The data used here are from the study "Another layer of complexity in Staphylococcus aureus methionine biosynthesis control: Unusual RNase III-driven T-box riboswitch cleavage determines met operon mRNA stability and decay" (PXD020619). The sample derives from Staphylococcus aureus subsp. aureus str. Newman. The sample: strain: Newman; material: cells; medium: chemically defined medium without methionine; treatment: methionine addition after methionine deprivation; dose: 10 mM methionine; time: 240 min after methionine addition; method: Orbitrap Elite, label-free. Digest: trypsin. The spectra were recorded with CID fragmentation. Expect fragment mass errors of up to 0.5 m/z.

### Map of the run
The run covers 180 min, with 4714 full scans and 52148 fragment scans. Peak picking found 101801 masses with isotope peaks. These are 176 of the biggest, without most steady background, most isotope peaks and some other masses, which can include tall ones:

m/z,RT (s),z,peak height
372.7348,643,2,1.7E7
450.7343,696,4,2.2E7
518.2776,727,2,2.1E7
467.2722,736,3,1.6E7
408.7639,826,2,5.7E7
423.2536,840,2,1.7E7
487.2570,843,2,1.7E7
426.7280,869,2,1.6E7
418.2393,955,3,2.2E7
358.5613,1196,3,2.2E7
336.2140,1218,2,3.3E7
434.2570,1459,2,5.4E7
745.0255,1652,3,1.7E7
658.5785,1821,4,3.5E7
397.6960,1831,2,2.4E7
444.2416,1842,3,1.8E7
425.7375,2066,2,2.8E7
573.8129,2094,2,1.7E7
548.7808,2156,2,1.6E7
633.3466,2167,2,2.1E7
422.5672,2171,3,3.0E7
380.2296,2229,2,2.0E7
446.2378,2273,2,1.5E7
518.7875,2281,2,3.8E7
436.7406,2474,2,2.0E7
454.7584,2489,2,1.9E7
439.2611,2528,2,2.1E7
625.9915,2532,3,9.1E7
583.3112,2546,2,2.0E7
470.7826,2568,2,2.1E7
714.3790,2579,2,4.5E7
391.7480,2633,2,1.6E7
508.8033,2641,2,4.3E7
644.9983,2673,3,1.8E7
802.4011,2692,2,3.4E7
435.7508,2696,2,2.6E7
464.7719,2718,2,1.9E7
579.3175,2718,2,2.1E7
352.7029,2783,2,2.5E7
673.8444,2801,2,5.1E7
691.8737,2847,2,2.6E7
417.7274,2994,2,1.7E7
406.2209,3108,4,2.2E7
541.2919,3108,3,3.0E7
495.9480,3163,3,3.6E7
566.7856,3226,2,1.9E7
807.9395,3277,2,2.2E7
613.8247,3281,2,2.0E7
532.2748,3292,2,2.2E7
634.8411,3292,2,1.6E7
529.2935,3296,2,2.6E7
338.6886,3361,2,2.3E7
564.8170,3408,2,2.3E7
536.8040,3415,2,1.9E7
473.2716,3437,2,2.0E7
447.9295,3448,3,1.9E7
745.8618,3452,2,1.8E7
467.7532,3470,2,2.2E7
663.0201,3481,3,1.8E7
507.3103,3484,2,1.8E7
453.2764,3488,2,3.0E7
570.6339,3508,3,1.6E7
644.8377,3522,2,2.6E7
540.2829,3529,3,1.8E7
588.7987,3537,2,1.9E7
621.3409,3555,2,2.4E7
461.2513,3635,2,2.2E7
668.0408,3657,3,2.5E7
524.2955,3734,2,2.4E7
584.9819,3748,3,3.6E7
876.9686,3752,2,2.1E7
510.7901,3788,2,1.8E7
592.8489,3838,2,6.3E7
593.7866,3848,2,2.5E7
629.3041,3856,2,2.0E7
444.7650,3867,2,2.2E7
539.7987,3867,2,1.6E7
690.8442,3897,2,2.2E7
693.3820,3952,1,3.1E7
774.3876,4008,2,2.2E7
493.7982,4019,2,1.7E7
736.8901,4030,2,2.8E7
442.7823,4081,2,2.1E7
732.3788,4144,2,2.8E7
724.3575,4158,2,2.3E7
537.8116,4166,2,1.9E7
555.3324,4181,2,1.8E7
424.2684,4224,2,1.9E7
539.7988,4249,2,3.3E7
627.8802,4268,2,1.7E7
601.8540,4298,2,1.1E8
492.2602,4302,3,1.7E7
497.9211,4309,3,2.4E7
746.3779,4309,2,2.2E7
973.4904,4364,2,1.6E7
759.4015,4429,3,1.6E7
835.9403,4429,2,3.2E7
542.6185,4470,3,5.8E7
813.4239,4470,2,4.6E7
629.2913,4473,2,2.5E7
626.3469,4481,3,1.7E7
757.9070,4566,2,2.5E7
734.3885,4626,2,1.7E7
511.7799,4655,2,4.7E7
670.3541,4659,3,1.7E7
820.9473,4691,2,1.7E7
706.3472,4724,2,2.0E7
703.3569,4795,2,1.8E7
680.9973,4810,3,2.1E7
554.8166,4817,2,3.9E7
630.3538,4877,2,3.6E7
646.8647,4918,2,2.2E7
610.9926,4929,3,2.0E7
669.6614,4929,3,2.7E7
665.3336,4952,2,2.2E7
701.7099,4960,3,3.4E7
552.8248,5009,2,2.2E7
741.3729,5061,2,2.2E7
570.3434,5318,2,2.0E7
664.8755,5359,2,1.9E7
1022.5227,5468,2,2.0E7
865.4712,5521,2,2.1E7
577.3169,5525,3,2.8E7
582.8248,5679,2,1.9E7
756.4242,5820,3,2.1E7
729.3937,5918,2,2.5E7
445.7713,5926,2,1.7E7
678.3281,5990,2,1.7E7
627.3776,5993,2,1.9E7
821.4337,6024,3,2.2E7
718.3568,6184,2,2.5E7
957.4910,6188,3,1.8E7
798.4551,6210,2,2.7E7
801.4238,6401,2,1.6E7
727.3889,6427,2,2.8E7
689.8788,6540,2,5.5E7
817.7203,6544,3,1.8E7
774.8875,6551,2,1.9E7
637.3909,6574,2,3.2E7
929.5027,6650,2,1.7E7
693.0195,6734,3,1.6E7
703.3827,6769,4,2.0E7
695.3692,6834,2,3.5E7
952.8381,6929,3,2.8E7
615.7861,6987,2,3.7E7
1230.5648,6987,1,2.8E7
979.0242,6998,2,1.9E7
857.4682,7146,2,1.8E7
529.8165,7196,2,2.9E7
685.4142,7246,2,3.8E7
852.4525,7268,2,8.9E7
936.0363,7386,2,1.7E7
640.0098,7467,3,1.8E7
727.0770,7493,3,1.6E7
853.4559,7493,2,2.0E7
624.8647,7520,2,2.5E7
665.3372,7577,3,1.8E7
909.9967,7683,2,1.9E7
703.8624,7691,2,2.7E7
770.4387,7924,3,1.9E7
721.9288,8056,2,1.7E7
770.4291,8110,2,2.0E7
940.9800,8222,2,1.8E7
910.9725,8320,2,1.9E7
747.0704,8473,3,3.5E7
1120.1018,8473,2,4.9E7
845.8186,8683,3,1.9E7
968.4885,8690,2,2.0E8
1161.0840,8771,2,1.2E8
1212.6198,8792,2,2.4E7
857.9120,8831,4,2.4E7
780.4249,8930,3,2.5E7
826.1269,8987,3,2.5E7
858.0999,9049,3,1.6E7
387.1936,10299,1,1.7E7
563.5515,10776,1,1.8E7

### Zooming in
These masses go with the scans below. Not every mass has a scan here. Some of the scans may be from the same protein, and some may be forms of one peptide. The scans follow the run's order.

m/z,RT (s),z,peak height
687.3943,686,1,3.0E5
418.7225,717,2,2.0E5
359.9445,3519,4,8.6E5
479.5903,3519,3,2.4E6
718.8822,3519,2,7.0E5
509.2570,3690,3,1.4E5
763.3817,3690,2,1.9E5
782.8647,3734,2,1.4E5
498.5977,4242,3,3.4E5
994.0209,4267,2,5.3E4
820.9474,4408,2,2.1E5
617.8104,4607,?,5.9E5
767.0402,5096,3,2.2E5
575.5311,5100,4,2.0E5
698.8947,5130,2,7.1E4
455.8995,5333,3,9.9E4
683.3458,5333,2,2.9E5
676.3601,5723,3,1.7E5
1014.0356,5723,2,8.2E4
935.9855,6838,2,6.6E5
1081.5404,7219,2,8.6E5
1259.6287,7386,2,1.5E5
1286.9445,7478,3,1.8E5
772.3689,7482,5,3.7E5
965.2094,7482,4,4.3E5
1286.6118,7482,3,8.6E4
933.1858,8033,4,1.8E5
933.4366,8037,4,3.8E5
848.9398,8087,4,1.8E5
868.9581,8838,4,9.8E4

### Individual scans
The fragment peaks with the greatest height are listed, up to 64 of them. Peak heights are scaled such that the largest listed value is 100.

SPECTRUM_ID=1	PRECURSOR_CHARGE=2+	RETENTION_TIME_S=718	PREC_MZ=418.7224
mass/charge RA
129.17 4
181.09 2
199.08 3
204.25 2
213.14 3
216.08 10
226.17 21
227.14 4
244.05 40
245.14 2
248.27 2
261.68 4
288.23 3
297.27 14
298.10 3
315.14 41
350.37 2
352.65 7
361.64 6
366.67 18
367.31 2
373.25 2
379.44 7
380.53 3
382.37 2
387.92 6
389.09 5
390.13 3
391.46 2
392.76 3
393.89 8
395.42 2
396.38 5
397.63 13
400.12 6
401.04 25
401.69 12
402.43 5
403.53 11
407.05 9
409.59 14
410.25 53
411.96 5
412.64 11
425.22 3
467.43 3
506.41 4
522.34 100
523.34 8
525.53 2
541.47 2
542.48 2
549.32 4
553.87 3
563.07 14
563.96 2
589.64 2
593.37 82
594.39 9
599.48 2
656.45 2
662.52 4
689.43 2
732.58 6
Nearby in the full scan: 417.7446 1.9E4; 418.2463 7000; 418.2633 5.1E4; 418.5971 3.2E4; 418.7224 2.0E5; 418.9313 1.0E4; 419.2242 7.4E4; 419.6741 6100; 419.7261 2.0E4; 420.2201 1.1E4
Leading candidate: NEAPHLR (0.99)
From: Tyrosine--tRNA ligase (tyrS, A6QHR2)
Peak assignments: {"216.08": "a2", "226.17": "b2-H2O", "244.05": "b2", "288.23": "y2", "297.27": "y5 2+ or b3-H2O", "315.14": "b3", "409.59": "prec-H2O 2+", "425.22": "y3", "522.34": "y4", "523.34": "y4 isotope", "549.32": "b5", "593.37": "y5", "594.39": "y5 isotope"}

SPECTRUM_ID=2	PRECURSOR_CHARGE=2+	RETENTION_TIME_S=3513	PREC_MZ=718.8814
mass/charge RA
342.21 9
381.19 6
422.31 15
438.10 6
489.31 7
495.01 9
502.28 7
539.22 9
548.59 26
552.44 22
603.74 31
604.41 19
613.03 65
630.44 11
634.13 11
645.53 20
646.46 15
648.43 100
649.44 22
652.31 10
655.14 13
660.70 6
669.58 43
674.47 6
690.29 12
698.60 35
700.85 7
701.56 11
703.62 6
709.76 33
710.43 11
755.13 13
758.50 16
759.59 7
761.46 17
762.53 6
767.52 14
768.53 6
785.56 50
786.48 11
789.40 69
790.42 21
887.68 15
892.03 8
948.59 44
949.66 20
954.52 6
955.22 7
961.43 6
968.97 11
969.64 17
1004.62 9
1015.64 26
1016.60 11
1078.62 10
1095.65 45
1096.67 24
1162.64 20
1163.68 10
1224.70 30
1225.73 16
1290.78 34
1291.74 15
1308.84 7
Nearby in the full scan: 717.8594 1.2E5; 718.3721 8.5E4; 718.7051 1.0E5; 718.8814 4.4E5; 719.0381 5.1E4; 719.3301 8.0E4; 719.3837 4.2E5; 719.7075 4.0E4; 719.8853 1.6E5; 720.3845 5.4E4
Leading candidate: VLEFYHPEFKK (0.99)
From: UPF0473 protein NWMN_1516 (NWMN_1516, A6QHF6)
Peak assignments: {"342.21": "b3", "422.31": "y3", "489.31": "b4", "548.59": "y8 2+", "613.03": "y9 2+", "630.44": "y5-H2O", "648.43": "y5", "649.44": "y5 isotope", "652.31": "b5", "669.58": "y10 2+", "709.76": "prec-H2O 2+", "761.46": "a6", "767.52": "y6-H2O", "785.56": "y6", "786.48": "y6 isotope", "789.40": "b6", "790.42": "b6 isotope", "948.59": "y7", "949.66": "y7 isotope", "1015.64": "b8", "1016.60": "b8 isotope", "1078.62": "y8-NH3", "1095.65": "y8", "1096.67": "y8 isotope", "1162.64": "b9", "1163.68": "b9 isotope", "1224.70": "y9", "1225.73": "y9 isotope", "1290.78": "b10", "1291.74": "b10 isotope"}

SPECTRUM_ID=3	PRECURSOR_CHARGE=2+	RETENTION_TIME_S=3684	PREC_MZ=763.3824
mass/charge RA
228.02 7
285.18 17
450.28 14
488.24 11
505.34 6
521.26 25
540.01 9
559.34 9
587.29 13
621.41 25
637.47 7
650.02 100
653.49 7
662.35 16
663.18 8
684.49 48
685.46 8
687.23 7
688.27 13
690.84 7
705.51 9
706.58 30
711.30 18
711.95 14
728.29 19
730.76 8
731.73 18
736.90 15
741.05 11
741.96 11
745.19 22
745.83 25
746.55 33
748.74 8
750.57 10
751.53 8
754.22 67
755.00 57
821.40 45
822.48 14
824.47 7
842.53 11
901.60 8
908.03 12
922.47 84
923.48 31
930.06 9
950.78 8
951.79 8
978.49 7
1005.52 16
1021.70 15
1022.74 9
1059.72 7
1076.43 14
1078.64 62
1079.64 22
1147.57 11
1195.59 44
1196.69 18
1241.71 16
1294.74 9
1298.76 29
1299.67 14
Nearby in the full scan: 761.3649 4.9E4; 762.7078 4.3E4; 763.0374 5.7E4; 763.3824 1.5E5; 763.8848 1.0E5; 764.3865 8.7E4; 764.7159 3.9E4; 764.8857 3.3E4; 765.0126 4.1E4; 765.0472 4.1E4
Leading candidate: NLGYGVTHYAAFGR (0.99)
From: UPF0316 protein NWMN_1849 (NWMN_1849, A6QID9)
Peak assignments: {"228.02": "b2", "285.18": "b3", "450.28": "y4", "488.24": "b5-NH3", "505.34": "b5", "521.26": "y5", "540.01": "y10 2+", "587.29": "b6-NH3", "621.41": "y11 2+", "650.02": "y12 2+", "684.49": "y6", "685.46": "y6 isotope", "687.23": "b7-H2O", "688.27": "b7-NH3", "705.51": "b7", "706.58": "y13 2+", "754.22": "prec-H2O 2+", "821.40": "y7", "822.48": "y7 isotope", "824.47": "b8-H2O", "842.53": "b8", "922.47": "y8", "923.48": "y8 isotope", "1005.52": "b9", "1021.70": "y9", "1022.74": "y9 isotope", "1059.72": "b10-NH3", "1076.43": "b10", "1078.64": "y10", "1079.64": "y10 isotope", "1147.57": "b11", "1241.71": "y11", "1294.74": "b12", "1298.76": "y12", "1299.67": "y12 isotope"}

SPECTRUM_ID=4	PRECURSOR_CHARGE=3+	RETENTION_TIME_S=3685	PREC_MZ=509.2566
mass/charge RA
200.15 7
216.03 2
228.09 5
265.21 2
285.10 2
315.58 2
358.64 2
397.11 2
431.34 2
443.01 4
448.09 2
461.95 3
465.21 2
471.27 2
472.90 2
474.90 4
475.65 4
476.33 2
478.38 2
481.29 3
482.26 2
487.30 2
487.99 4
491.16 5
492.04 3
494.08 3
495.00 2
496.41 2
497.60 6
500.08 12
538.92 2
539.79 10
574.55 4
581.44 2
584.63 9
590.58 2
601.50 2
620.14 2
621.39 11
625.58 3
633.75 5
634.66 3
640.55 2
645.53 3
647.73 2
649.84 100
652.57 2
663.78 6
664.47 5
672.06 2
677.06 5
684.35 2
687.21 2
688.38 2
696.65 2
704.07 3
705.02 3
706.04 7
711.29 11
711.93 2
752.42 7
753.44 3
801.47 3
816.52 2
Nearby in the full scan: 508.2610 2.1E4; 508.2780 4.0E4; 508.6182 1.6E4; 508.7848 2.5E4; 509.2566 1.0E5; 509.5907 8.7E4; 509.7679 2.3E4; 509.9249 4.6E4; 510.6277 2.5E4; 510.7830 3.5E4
Same neutral mass as scan 3, in a different charge state and at about the same time. Shared peaks include scan 3's b2, y10 2+, y11 2+ and y12 2+.
Leading candidate: NLGYGVTHYAAFGR (0.99)
From: UPF0316 protein NWMN_1849 (NWMN_1849, A6QID9)
Peak assignments: {"200.15": "a2", "228.09": "b2", "461.95": "y8 2+", "538.92": "b10 2+", "539.79": "y10 2+", "621.39": "y11 2+", "649.84": "y12 2+"}

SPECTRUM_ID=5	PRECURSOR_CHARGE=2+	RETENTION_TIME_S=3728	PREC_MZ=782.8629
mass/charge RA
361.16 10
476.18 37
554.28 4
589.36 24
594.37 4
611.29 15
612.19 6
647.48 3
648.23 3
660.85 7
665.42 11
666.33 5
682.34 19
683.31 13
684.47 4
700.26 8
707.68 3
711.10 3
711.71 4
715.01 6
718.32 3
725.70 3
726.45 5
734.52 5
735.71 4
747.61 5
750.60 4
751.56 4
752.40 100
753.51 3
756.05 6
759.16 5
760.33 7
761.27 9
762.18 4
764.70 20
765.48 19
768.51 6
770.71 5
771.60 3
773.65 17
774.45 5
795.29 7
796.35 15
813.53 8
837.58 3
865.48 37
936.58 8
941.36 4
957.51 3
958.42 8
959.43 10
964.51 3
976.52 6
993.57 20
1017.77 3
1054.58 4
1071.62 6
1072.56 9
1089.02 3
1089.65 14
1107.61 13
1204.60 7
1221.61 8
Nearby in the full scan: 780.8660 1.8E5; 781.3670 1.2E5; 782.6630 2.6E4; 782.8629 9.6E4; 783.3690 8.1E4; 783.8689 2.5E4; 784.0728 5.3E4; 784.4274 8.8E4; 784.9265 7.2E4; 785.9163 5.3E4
Leading candidate: EDVNNGAIYIN(deam)GER (0.98)
From: Tyrosine--tRNA ligase (tyrS, A6QHR2)
Peak assignments: {"361.16": "y3", "476.18": "y4", "589.36": "y5", "611.29": "b6-H2O", "660.85": "y12 2+", "682.34": "b7-H2O", "700.26": "b7", "752.40": "y6", "753.51": "y6 isotope", "796.35": "b8-NH3", "813.53": "b8", "865.48": "y7", "936.58": "y8", "958.42": "b9-H2O", "959.43": "b9-NH3", "993.57": "y9", "1071.62": "b10-H2O", "1072.56": "b10-NH3", "1089.65": "b10", "1107.61": "y10", "1221.61": "y11"}

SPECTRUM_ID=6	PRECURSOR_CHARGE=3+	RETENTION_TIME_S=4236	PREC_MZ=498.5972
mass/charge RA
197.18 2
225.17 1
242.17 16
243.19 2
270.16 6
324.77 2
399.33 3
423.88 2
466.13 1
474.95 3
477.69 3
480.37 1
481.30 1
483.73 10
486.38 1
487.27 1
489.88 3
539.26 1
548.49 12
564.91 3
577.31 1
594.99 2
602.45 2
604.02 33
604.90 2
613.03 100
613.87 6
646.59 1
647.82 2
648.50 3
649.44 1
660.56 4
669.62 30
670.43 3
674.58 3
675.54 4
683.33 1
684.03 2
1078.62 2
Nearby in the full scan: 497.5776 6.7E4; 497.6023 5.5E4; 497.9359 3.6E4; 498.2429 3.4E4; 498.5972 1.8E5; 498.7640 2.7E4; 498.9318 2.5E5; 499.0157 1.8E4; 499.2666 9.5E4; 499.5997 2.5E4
Against scan 2, the neutral mass is about 57.02 Da heavier. Recurring here: scan 2's y5, y8 2+, y9 2+ and y10 2+. Moved by the same mass: scan 2's b3 to 399.33.
Leading candidate: (cam)-VLEFYHPEFKK (0.80)
From: UPF0473 protein NWMN_1516 (NWMN_1516, A6QHF6), if the peptide is right
Peak assignments: {"242.17": "a2", "270.16": "b2", "399.33": "b3", "474.95": "y7 2+", "548.49": "y8 2+", "604.02": "y9-H2O 2+", "613.03": "y9 2+", "648.50": "y5", "649.44": "y5 isotope", "660.56": "y10-H2O 2+", "669.62": "y10 2+", "674.58": "b10 2+", "1078.62": "y8-NH3"}

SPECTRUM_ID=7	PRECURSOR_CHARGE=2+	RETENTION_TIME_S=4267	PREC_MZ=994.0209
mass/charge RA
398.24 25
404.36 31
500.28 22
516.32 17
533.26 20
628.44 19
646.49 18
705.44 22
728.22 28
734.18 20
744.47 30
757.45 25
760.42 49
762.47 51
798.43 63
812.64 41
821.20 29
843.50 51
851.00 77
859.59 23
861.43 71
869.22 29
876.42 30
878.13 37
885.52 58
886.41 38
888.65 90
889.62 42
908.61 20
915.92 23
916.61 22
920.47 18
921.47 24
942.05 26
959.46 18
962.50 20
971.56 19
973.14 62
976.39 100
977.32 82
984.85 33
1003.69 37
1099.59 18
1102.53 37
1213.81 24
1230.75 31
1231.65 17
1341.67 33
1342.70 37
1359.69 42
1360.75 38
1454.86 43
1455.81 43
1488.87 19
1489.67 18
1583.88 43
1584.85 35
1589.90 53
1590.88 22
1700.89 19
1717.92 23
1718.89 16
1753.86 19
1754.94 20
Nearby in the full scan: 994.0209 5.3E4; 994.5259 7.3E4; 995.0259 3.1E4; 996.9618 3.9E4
Leading candidate: (cam)-VLQTEEQVDKNIEGISK (0.90)
From: Tyrosine--tRNA ligase (tyrS, A6QHR2)
Peak assignments: {"398.24": "b3", "404.36": "y4", "516.32": "y5-NH3", "533.26": "y5", "628.44": "b5", "646.49": "y6", "728.22": "b12 2+", "757.45": "b6", "760.42": "y7", "821.20": "b14 2+", "859.59": "y15 2+", "885.52": "b7", "886.41": "b7 isotope", "888.65": "y8", "889.62": "y8 isotope", "915.92": "y16 2+", "984.85": "prec-H2O 2+", "1003.69": "y9", "1099.59": "b9", "1102.53": "y10", "1213.81": "y11-NH3", "1230.75": "y11", "1231.65": "y11 isotope", "1341.67": "b11", "1359.69": "y12", "1360.75": "y12 isotope", "1454.86": "b12", "1455.81": "b12 isotope", "1488.87": "y13", "1489.67": "y13 isotope", "1583.88": "b13", "1584.85": "b13 isotope", "1589.90": "y14", "1590.88": "y14 isotope", "1700.89": "y15-NH3", "1717.92": "y15", "1718.89": "y15 isotope", "1753.86": "b15", "1754.94": "b15 isotope"}

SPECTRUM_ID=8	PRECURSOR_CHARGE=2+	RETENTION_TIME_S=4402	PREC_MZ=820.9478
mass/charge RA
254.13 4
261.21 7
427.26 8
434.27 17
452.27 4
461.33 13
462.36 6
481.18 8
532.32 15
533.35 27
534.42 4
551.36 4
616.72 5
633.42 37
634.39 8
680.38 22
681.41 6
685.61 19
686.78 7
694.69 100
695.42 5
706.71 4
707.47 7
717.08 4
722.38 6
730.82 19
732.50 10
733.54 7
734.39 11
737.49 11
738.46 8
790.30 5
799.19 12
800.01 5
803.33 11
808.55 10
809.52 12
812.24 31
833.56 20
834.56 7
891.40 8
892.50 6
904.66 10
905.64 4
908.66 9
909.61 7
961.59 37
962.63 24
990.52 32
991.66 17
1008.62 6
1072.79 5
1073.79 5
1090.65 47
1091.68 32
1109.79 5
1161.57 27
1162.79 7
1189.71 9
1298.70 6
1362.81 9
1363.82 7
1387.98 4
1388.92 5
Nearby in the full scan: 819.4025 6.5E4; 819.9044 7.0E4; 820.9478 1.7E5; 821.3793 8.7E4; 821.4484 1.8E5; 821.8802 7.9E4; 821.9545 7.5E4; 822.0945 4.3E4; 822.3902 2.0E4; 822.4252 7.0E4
Leading candidate: no peptide assigned

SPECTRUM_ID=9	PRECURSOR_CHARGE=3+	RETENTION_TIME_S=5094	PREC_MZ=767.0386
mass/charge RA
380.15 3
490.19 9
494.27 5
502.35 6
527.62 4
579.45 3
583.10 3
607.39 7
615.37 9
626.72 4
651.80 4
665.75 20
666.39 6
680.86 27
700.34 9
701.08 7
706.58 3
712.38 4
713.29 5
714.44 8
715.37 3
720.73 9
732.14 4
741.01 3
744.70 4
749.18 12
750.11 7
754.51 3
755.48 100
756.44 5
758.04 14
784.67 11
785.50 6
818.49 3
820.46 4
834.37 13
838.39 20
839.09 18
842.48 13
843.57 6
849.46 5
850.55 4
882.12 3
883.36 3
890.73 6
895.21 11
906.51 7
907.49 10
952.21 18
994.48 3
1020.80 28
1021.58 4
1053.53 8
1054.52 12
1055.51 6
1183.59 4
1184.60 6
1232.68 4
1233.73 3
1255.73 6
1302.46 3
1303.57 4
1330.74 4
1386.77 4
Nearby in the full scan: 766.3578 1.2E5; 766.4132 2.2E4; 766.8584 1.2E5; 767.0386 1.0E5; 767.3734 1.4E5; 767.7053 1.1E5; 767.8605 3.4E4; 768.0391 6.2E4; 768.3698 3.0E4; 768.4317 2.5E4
Leading candidate: QMHNIFEFGTDHGAVLVNNR (0.99)
From: Tyrosine--tRNA ligase (tyrS, A6QHR2)
Peak assignments: {"380.15": "b3-NH3", "490.19": "y9 2+", "494.27": "b4-NH3", "502.35": "y4", "615.37": "y5", "680.86": "y18 3+", "700.34": "y13 2+", "714.44": "y6", "715.37": "y6 isotope", "720.73": "b12-H2O 2+ or b12-NH3 2+", "749.18": "b13-H2O 2+ or b13-NH3 2+", "758.04": "b13 2+", "834.37": "b15-NH3 2+ or b15-H2O 2+", "838.39": "y15 2+", "842.48": "y8", "843.57": "y8 isotope", "883.36": "b7-NH3", "895.21": "y16 2+", "952.21": "y17 2+", "1020.80": "y18 2+"}

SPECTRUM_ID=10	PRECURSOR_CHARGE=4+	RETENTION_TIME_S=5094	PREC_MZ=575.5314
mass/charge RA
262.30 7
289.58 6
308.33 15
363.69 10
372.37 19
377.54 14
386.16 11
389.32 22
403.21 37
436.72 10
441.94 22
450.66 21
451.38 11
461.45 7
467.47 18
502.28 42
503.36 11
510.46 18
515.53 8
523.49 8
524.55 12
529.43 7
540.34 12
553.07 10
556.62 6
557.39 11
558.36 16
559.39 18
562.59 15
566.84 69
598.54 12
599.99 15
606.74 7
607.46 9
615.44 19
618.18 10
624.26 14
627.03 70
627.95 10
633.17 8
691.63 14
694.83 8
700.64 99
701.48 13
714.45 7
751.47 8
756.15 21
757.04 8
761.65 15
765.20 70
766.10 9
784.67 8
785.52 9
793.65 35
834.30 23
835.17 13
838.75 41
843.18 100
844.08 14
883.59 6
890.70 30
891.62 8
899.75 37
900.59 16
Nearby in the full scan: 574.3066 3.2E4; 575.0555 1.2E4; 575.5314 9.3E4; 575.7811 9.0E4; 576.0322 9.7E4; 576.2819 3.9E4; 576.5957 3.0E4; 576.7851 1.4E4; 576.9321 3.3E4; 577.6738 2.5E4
Same neutral mass as scan 9, at another charge and at about the same time. Shared peaks include scan 9's y4, y5, y6, y13 2+ and y15 2+.
Leading candidate: QMHNIFEFGTDHGAVLVNNR (0.99)
From: Tyrosine--tRNA ligase (tyrS, A6QHR2)
Peak assignments: {"308.33": "y5 2+", "386.16": "b6 2+ or y3-NH3", "403.21": "y3", "502.28": "y4", "503.36": "y4 isotope", "524.55": "b8 2+", "529.43": "b14 3+", "553.07": "b9 2+", "598.54": "y11 2+", "615.44": "y5", "624.26": "b5", "627.03": "y12 2+", "633.17": "b17 3+", "700.64": "y13 2+", "714.45": "y6", "765.20": "y14 2+", "785.52": "y7", "793.65": "b14 2+", "838.75": "y15 2+", "843.18": "b15 2+", "899.75": "b16 2+"}

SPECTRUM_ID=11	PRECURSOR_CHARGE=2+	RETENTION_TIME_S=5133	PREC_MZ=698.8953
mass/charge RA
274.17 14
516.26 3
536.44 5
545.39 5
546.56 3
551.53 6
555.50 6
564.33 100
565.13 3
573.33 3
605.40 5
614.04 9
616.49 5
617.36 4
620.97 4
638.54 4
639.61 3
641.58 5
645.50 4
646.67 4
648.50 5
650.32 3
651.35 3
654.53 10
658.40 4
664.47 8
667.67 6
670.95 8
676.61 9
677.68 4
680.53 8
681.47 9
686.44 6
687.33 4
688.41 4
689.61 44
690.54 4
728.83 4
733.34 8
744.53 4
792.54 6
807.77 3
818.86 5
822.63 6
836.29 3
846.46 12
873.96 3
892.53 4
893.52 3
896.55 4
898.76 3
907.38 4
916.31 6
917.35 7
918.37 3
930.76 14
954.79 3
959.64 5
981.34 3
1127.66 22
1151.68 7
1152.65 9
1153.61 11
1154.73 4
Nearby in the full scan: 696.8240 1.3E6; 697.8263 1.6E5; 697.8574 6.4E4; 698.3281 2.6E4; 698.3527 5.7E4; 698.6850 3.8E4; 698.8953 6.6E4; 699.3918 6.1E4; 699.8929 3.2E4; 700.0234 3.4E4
Leading candidate: GLVPAILQDNQTK (0.99)
From: Histidine biosynthesis bifunctional protein HisIE (hisI, P64355)
Peak assignments: {"551.53": "b6", "564.33": "y10 2+", "605.40": "y5", "614.04": "y11 2+", "664.47": "b7", "689.61": "prec-H2O 2+", "733.34": "y6", "792.54": "b8", "846.46": "y7", "959.64": "y8", "1127.66": "y10"}

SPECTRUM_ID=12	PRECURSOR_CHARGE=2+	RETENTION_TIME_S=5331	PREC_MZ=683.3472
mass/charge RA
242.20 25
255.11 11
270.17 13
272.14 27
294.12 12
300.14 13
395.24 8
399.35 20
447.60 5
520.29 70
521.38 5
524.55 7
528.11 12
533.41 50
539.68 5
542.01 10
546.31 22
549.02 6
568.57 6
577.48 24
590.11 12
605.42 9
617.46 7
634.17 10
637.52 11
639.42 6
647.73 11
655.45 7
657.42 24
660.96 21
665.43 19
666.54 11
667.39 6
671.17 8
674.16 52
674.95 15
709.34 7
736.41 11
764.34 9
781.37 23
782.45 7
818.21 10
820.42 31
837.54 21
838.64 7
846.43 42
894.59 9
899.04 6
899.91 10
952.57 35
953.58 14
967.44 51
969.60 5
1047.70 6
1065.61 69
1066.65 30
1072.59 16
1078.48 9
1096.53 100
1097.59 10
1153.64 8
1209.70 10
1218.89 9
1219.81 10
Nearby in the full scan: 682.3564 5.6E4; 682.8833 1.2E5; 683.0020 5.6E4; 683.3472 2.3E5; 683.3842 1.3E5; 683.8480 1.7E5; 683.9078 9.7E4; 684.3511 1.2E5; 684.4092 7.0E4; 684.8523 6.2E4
Leading candidate: (cam)-VLEFYHPEFK (0.85)
From: UPF0473 protein NWMN_1516 (NWMN_1516, A6QHF6)
Peak assignments: {"242.20": "a2", "270.17": "b2", "294.12": "y2", "399.35": "b3", "520.29": "y4", "521.38": "y4 isotope", "546.31": "b4", "549.02": "y8 2+", "605.42": "y9 2+", "639.42": "y5-H2O", "657.42": "y5", "674.16": "prec-H2O 2+", "709.34": "b5", "820.42": "y6", "846.43": "b6", "967.44": "y7", "1072.59": "b8", "1078.48": "y8-H2O", "1096.53": "y8", "1097.59": "y8 isotope", "1209.70": "y9"}

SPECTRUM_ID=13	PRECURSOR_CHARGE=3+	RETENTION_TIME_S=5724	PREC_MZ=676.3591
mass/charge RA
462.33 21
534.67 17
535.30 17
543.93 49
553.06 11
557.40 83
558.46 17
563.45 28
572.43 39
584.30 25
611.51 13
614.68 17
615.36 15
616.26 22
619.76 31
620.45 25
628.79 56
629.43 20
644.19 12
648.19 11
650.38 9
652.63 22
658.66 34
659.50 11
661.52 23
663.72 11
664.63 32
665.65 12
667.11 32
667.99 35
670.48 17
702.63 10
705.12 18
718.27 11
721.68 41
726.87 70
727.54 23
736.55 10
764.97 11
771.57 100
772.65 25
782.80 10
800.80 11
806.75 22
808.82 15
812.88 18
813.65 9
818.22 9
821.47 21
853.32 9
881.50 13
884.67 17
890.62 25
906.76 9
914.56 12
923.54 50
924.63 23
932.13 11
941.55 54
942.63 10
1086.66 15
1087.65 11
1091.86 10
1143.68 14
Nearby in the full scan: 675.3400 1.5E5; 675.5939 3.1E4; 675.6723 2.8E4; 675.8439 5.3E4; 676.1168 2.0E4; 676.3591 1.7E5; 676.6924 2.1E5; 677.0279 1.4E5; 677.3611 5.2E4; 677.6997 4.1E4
Leading candidate: RMYGQTDAYGLTIPLVTK (0.90)
From: Tyrosine--tRNA ligase (tyrS, A6QHR2)
Peak assignments: {"462.33": "b8 2+ or y9-H2O 2+", "543.93": "b9 2+", "553.06": "y10 2+", "557.40": "y5", "558.46": "y5 isotope", "572.43": "b10 2+", "628.79": "b11 2+", "670.48": "y6", "771.57": "y7", "772.65": "y7 isotope", "884.67": "y8", "890.62": "b16 2+", "923.54": "b8", "924.63": "b8 isotope", "1086.66": "b9 or y10-H2O"}

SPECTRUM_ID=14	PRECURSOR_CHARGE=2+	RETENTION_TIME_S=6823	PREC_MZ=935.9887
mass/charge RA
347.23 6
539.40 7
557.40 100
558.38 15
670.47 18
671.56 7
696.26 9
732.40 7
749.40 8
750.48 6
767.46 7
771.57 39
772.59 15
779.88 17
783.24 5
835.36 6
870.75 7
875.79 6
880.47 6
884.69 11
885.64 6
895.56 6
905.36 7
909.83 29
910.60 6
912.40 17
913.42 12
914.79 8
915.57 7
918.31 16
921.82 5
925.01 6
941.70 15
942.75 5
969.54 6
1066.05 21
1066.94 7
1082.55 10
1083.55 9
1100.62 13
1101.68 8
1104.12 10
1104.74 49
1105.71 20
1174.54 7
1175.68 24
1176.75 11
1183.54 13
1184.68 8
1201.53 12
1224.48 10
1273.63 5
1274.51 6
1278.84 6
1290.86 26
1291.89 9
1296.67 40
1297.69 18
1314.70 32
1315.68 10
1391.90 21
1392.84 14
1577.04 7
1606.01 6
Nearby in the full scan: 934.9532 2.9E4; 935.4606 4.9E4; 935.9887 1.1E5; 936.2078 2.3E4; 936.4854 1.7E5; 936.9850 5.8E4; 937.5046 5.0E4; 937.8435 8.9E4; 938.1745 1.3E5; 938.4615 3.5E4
Against scan 13, this peptide measures about 156.09 Da lighter. The peaks in common include scan 13's y5, y6, y7 and y8. Moved by the same mass: that scan's b8 to 767.46 (b7 here).
Leading candidate: MYGQTDAYGLTIPLVTK (0.99)
From: Tyrosine--tRNA ligase (tyrS, A6QHR2)
Peak assignments: {"347.23": "y3", "539.40": "y5-H2O", "557.40": "y5", "558.38": "y5 isotope", "670.47": "y6", "671.56": "y6 isotope", "696.26": "b6", "749.40": "b7-H2O", "767.46": "b7", "771.57": "y7", "772.59": "y7 isotope", "870.75": "y16 2+", "884.69": "y8", "885.64": "y8 isotope", "912.40": "b8-H2O", "941.70": "y9", "942.75": "y9 isotope", "969.54": "b9-H2O", "1082.55": "b10-H2O", "1100.62": "b10", "1101.68": "b10 isotope", "1104.74": "y10", "1105.71": "y10 isotope", "1175.68": "y11", "1176.75": "y11 isotope", "1183.54": "b11-H2O", "1184.68": "b11-H2O isotope", "1201.53": "b11", "1290.86": "y12", "1291.89": "y12 isotope", "1296.67": "b12-H2O", "1314.70": "b12", "1315.68": "b12 isotope", "1391.90": "y13", "1392.84": "y13 isotope", "1577.04": "y15", "1606.01": "b15-H2O"}

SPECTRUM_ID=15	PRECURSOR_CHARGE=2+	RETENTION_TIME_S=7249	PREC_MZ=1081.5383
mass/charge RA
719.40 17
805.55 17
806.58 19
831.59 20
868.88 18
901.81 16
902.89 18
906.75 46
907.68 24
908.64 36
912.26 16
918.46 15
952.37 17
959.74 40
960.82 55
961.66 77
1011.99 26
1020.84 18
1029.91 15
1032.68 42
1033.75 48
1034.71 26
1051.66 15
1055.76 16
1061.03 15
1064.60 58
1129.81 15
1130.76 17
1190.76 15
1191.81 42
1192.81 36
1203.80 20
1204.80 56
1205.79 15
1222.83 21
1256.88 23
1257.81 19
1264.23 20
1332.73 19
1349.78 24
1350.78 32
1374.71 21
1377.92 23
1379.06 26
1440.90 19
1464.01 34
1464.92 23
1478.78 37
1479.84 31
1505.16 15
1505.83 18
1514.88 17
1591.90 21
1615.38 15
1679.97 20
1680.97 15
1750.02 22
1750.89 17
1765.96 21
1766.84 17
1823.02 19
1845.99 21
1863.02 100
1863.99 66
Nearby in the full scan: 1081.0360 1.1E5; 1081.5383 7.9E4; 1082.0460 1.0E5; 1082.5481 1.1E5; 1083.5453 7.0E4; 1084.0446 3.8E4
Leading candidate: IQVGGSDQWGN(deam)ITSGIELMR (0.35)
From: Tyrosine--tRNA ligase (tyrS, A6QHR2), if the peptide is right
Peak assignments: {"805.55": "y7", "906.75": "y8", "907.68": "y8 isotope", "1191.81": "y11", "1192.81": "y11 isotope", "1256.88": "b12", "1257.81": "b12 isotope", "1377.92": "y12", "1505.83": "y13"}

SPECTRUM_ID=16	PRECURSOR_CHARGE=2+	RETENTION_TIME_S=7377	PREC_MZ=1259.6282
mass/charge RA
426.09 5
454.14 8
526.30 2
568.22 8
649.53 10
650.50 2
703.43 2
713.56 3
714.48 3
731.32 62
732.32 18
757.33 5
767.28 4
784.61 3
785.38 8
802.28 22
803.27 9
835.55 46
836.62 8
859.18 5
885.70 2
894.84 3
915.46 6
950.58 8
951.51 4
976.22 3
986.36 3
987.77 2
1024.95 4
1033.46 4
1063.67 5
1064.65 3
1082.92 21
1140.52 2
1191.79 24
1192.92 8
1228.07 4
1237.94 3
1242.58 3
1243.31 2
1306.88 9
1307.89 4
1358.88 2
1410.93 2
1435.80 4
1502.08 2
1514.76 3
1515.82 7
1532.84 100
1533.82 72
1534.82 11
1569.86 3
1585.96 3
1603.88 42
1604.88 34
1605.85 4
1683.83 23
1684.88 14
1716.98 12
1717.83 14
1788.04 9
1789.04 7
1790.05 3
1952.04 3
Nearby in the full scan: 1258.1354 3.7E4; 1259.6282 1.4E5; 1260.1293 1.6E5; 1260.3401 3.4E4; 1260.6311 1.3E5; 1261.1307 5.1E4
Leading candidate: (pyro)-QQDVNYALAPEDKIDGEFTIIR (0.99)
From: Tyrosine--tRNA ligase (tyrS, A6QHR2)
Peak assignments: {"454.14": "b4", "568.22": "b5", "649.53": "y5", "650.50": "y5 isotope", "703.43": "a6", "731.32": "b6", "732.32": "b6 isotope", "785.38": "b7-NH3", "802.28": "b7", "803.27": "b7 isotope", "835.55": "y7", "836.62": "y7 isotope", "859.18": "y15 2+", "915.46": "b8", "950.58": "y8", "951.51": "y8 isotope", "976.22": "y17 2+", "1063.67": "y9", "1064.65": "y9 isotope", "1082.92": "y19 2+", "1191.79": "y10", "1192.92": "y10 isotope", "1306.88": "y11", "1307.89": "y11 isotope", "1435.80": "y12", "1514.76": "y13-H2O", "1515.82": "y13-NH3", "1532.84": "y13", "1533.82": "y13 isotope", "1585.96": "y14-H2O", "1603.88": "y14", "1604.88": "y14 isotope", "1683.83": "b15", "1684.88": "b15 isotope", "1716.98": "y15", "1717.83": "y15 isotope", "1788.04": "y16", "1789.04": "y16 isotope"}

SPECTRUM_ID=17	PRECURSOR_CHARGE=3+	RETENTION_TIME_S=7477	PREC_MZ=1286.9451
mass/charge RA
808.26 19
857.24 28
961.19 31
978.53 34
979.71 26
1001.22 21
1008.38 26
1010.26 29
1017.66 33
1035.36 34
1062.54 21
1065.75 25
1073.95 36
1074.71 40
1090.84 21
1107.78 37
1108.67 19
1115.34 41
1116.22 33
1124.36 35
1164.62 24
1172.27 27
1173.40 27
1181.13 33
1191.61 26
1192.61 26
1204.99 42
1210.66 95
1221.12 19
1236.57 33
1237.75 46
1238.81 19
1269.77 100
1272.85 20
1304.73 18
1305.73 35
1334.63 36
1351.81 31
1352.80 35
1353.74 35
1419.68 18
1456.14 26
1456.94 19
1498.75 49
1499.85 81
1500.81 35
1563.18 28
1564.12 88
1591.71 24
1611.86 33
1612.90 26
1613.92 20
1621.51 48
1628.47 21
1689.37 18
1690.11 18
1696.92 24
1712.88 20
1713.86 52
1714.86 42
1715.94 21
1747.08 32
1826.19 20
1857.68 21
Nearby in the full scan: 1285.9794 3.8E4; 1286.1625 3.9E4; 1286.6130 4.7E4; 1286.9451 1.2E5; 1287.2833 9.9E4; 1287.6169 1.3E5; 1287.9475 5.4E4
Leading candidate: TEHNHDSQLEINN(deam)EEELLTLFDEEGNEVLYRK (0.50) or TEHNHDSQLEIN(deam)NEEELLTLFDEEGNEVLYRK (0.25)
The fragments leave the site open.
From: UPF0473 protein NWMN_1516 (NWMN_1516, A6QHF6), if the peptide is right
Peak assignments for the leading candidate: {"857.24": "y14 2+", "961.19": "b16 2+ or b24 3+", "978.53": "y8", "979.71": "y8 isotope", "1017.66": "b17 2+", "1062.54": "b9", "1073.95": "b18 2+", "1107.78": "y9", "1108.67": "y9 isotope", "1124.36": "b19 2+", "1164.62": "y29 3+", "1172.27": "b20-H2O 2+", "1173.40": "b10-H2O", "1181.13": "b20 2+", "1191.61": "b10", "1210.66": "y30 3+", "1221.12": "y20 2+", "1236.57": "y10", "1304.73": "b11", "1334.63": "y22 2+", "1351.81": "y11", "1456.14": "y24 2+", "1498.75": "y12", "1563.18": "y26 2+", "1611.86": "y13", "1612.90": "y13 isotope", "1689.37": "y28 2+", "1712.88": "y14", "1826.19": "y15"}

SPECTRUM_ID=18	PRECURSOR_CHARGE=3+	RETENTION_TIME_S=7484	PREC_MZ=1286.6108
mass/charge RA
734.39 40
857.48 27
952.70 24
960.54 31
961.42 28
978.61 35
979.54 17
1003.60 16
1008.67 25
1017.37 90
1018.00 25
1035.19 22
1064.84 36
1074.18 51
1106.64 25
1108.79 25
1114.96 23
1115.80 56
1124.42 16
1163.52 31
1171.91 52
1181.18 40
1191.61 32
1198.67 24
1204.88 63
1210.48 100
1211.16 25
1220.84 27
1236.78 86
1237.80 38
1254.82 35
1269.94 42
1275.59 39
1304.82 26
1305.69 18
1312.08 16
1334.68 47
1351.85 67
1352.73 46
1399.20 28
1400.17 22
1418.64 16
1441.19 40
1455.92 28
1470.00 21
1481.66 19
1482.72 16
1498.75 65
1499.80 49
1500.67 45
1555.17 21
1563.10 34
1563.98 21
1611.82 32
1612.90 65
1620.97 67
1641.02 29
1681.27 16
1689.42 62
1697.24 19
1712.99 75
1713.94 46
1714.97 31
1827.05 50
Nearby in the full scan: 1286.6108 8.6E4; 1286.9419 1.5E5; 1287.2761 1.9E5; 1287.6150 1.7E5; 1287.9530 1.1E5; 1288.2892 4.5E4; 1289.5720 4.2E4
Leading candidate: TEHNHDSQLEINNEEELLTLFDEEGNEVLYRK (0.90)
From: UPF0473 protein NWMN_1516 (NWMN_1516, A6QHF6)
Peak assignments: {"734.39": "b6", "960.54": "b16 2+", "978.61": "y8", "979.54": "y8 isotope", "1017.37": "b17 2+", "1018.00": "b26 3+", "1124.42": "b19 2+", "1163.52": "y19 2+", "1191.61": "b10", "1220.84": "y20 2+", "1236.78": "y10", "1237.80": "y10 isotope", "1304.82": "b11", "1305.69": "b11 isotope", "1312.08": "b22 2+", "1351.85": "y11", "1352.73": "y11 isotope", "1418.64": "b12", "1498.75": "y12", "1499.80": "y12 isotope", "1563.10": "y26 2+", "1611.82": "y13", "1697.24": "b29 2+", "1712.99": "y14", "1713.94": "y14 isotope"}

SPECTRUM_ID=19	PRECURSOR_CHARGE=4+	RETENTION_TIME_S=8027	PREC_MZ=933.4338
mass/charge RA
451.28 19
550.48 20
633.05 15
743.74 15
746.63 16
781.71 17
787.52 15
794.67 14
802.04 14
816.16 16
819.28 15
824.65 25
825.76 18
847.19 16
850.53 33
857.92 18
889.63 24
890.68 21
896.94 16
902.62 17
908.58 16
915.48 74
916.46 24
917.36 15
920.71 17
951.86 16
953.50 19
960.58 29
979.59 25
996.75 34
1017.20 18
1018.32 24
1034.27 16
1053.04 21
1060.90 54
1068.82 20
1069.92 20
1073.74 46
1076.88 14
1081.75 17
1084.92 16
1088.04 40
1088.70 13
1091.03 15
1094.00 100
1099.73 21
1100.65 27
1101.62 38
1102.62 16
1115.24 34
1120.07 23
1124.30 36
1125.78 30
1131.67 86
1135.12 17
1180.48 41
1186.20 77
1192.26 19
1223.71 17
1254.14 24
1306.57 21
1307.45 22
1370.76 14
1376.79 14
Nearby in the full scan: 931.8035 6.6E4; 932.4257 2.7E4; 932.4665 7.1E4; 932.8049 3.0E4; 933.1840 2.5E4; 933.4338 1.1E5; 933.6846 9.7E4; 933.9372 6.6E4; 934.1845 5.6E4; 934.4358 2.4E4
Leading candidate: TEHNHDSQLEINNEEELLTLFDEEGNEVLYR with an M+1 precursor (0.80)
From: UPF0473 protein NWMN_1516 (NWMN_1516, A6QHF6), if the peptide is right
Peak assignments: {"451.28": "y3", "550.48": "y4", "850.53": "y7", "960.58": "b16 2+", "979.59": "y8", "1017.20": "b17 2+", "1060.90": "b27 3+", "1073.74": "b18 2+", "1094.00": "b28 3+", "1099.73": "y18 2+", "1115.24": "b19-H2O 2+", "1124.30": "b19 2+", "1131.67": "b29 3+", "1180.48": "b20 2+", "1186.20": "b30 3+", "1223.71": "y10", "1254.14": "b21 2+", "1370.76": "y11"}

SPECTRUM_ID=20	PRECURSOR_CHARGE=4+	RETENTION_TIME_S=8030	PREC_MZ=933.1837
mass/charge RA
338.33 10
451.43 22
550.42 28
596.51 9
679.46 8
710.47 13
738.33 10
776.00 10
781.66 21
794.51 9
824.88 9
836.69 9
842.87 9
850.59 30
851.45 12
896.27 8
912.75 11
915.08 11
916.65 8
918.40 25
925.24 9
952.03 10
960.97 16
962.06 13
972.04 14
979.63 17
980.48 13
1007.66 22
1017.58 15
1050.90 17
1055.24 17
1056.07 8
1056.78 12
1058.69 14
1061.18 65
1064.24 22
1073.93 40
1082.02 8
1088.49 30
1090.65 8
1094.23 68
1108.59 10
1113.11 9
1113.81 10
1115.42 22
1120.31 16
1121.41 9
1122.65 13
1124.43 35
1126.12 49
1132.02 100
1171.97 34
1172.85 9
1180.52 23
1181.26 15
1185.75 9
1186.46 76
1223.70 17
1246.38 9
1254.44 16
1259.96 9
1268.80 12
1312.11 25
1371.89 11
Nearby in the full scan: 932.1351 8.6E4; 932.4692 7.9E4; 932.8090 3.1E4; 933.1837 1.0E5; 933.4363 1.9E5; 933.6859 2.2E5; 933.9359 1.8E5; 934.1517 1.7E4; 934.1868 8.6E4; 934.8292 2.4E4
Relative to scan 18, this peptide measures about 128.10 Da lighter. Recurring here: scan 18's b19 2+. Shifted by that mass, divided by the ion's charge: scan 18's b16 2+ to 896.27 (b15 2+ here), y8 to 850.59 (y7 here), y10 to 1108.59 (y9 here), y11 to 1223.70 (y10 here).
Leading candidate: TEHNHDSQLEINNEEELLTLFDEEGNEVLYR (0.99)
From: UPF0473 protein NWMN_1516 (NWMN_1516, A6QHF6)
Peak assignments: {"338.33": "y2", "451.43": "y3", "550.42": "y4", "596.51": "b10 2+", "679.46": "y5", "850.59": "y7", "851.45": "y7 isotope", "896.27": "b15 2+", "979.63": "y8", "980.48": "y8 isotope", "1061.18": "b27 3+", "1073.93": "b18 2+", "1090.65": "y9-H2O or y18-H2O 2+", "1094.23": "b28 3+", "1108.59": "y9", "1124.43": "b19 2+", "1171.97": "b20-H2O 2+", "1223.70": "y10", "1254.44": "b21 2+"}

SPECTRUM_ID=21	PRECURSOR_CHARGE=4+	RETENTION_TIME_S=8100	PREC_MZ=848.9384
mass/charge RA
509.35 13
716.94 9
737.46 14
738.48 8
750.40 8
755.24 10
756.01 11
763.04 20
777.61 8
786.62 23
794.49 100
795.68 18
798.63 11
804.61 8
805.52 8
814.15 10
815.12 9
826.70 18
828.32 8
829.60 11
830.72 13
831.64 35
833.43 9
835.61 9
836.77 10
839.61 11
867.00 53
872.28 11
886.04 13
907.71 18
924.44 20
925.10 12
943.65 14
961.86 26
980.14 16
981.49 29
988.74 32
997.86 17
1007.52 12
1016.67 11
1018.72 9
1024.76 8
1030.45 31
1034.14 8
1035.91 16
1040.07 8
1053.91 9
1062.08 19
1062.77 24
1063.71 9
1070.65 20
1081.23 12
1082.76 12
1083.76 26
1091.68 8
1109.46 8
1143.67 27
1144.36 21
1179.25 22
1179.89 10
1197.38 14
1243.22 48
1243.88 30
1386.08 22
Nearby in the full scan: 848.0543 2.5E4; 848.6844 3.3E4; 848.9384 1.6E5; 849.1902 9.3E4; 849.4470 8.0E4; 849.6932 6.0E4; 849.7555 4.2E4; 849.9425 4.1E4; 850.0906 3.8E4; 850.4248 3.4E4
Leading candidate: unknown

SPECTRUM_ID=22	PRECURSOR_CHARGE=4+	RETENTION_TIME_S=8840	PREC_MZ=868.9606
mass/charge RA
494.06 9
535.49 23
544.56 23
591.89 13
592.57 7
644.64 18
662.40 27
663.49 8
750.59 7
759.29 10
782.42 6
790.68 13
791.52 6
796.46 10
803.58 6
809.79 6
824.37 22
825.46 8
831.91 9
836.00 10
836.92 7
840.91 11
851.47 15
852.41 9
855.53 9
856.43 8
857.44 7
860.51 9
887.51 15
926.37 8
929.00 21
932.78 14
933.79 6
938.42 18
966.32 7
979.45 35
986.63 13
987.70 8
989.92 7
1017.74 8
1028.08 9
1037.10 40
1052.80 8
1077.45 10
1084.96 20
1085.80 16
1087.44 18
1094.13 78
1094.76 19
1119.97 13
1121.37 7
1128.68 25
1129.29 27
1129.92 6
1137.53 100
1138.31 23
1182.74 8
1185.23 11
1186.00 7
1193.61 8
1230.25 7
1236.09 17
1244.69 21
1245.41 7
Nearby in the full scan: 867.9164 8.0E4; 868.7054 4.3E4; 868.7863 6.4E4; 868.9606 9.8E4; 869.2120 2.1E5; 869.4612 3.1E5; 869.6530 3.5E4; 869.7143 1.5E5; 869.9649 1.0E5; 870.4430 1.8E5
Leading candidate: DGFKDVPQVTLSNDTTNIVEVLIETGISPSKR (0.90)
From: Tyrosine--tRNA ligase (tyrS, A6QHR2)
Peak assignments: {"494.06": "b9 2+", "544.56": "b10 2+ or y10 2+", "662.40": "b6", "663.49": "b6 isotope", "759.29": "b7", "887.51": "b8", "929.00": "y17 2+", "979.45": "y18 2+", "986.63": "b9", "987.70": "b9 isotope", "1137.53": "y21 2+ or b21 2+", "1193.61": "b22 2+ or y22 2+"}

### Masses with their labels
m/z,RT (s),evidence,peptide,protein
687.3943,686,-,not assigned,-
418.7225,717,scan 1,NEAPHLR,tyrS
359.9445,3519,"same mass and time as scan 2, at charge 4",VLEFYHPEFKK,NWMN_1516
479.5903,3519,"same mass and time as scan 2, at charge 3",VLEFYHPEFKK,NWMN_1516
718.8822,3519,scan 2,VLEFYHPEFKK,NWMN_1516
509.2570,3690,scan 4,NLGYGVTHYAAFGR,NWMN_1849
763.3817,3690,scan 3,NLGYGVTHYAAFGR,NWMN_1849
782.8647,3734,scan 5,EDVNNGAIYIN(deam)GER,tyrS
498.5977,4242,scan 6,(cam)-VLEFYHPEFKK (uncertain),"NWMN_1516, if the peptide is right"
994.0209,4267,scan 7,(cam)-VLQTEEQVDKNIEGISK,tyrS
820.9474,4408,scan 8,not assigned,-
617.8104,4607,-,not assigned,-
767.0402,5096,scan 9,QMHNIFEFGTDHGAVLVNNR,tyrS
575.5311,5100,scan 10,QMHNIFEFGTDHGAVLVNNR,tyrS
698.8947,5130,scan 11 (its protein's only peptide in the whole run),GLVPAILQDNQTK,hisI (rests on one peptide)
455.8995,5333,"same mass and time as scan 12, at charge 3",(cam)-VLEFYHPEFK,NWMN_1516
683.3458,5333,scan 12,(cam)-VLEFYHPEFK,NWMN_1516
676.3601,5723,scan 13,RMYGQTDAYGLTIPLVTK,tyrS
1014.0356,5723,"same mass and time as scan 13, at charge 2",RMYGQTDAYGLTIPLVTK,tyrS
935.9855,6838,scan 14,MYGQTDAYGLTIPLVTK,tyrS
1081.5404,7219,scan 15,IQVGGSDQWGN(deam)ITSGIELMR (only a guess),"tyrS, if the peptide is right"
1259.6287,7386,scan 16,(pyro)-QQDVNYALAPEDKIDGEFTIIR,tyrS
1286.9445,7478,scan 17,TEHNHDSQLEINN(deam)EEELLTLFDEEGNEVLYRK (uncertain),"NWMN_1516, if the peptide is right"
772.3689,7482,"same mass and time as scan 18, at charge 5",TEHNHDSQLEINNEEELLTLFDEEGNEVLYRK,NWMN_1516
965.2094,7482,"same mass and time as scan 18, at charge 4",TEHNHDSQLEINNEEELLTLFDEEGNEVLYRK,NWMN_1516
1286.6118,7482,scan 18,TEHNHDSQLEINNEEELLTLFDEEGNEVLYRK,NWMN_1516
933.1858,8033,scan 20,TEHNHDSQLEINNEEELLTLFDEEGNEVLYR,NWMN_1516
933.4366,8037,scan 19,TEHNHDSQLEINNEEELLTLFDEEGNEVLYR with an M+1 precursor (uncertain),"NWMN_1516, if the peptide is right"
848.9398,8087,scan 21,not assigned,-
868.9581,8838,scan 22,DGFKDVPQVTLSNDTTNIVEVLIETGISPSKR,tyrS

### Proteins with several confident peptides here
- Scans 1, 5, 7, 9, 10, 13, 14, 16 and 22: 8 peptides of Tyrosine--tRNA ligase (tyrS, A6QHR2). These scans cover residues 89-125, 209-226, 287-293, 338-369 and 373-408 of its 420 residues. Scan 15 may belong here too.
- Scans 2, 12, 18 and 20: 4 peptides of UPF0473 protein NWMN_1516 (NWMN_1516, A6QHF6). These scans cover residues 2-44 of its 102 residues. Scans 6, 17 and 19 may belong here too.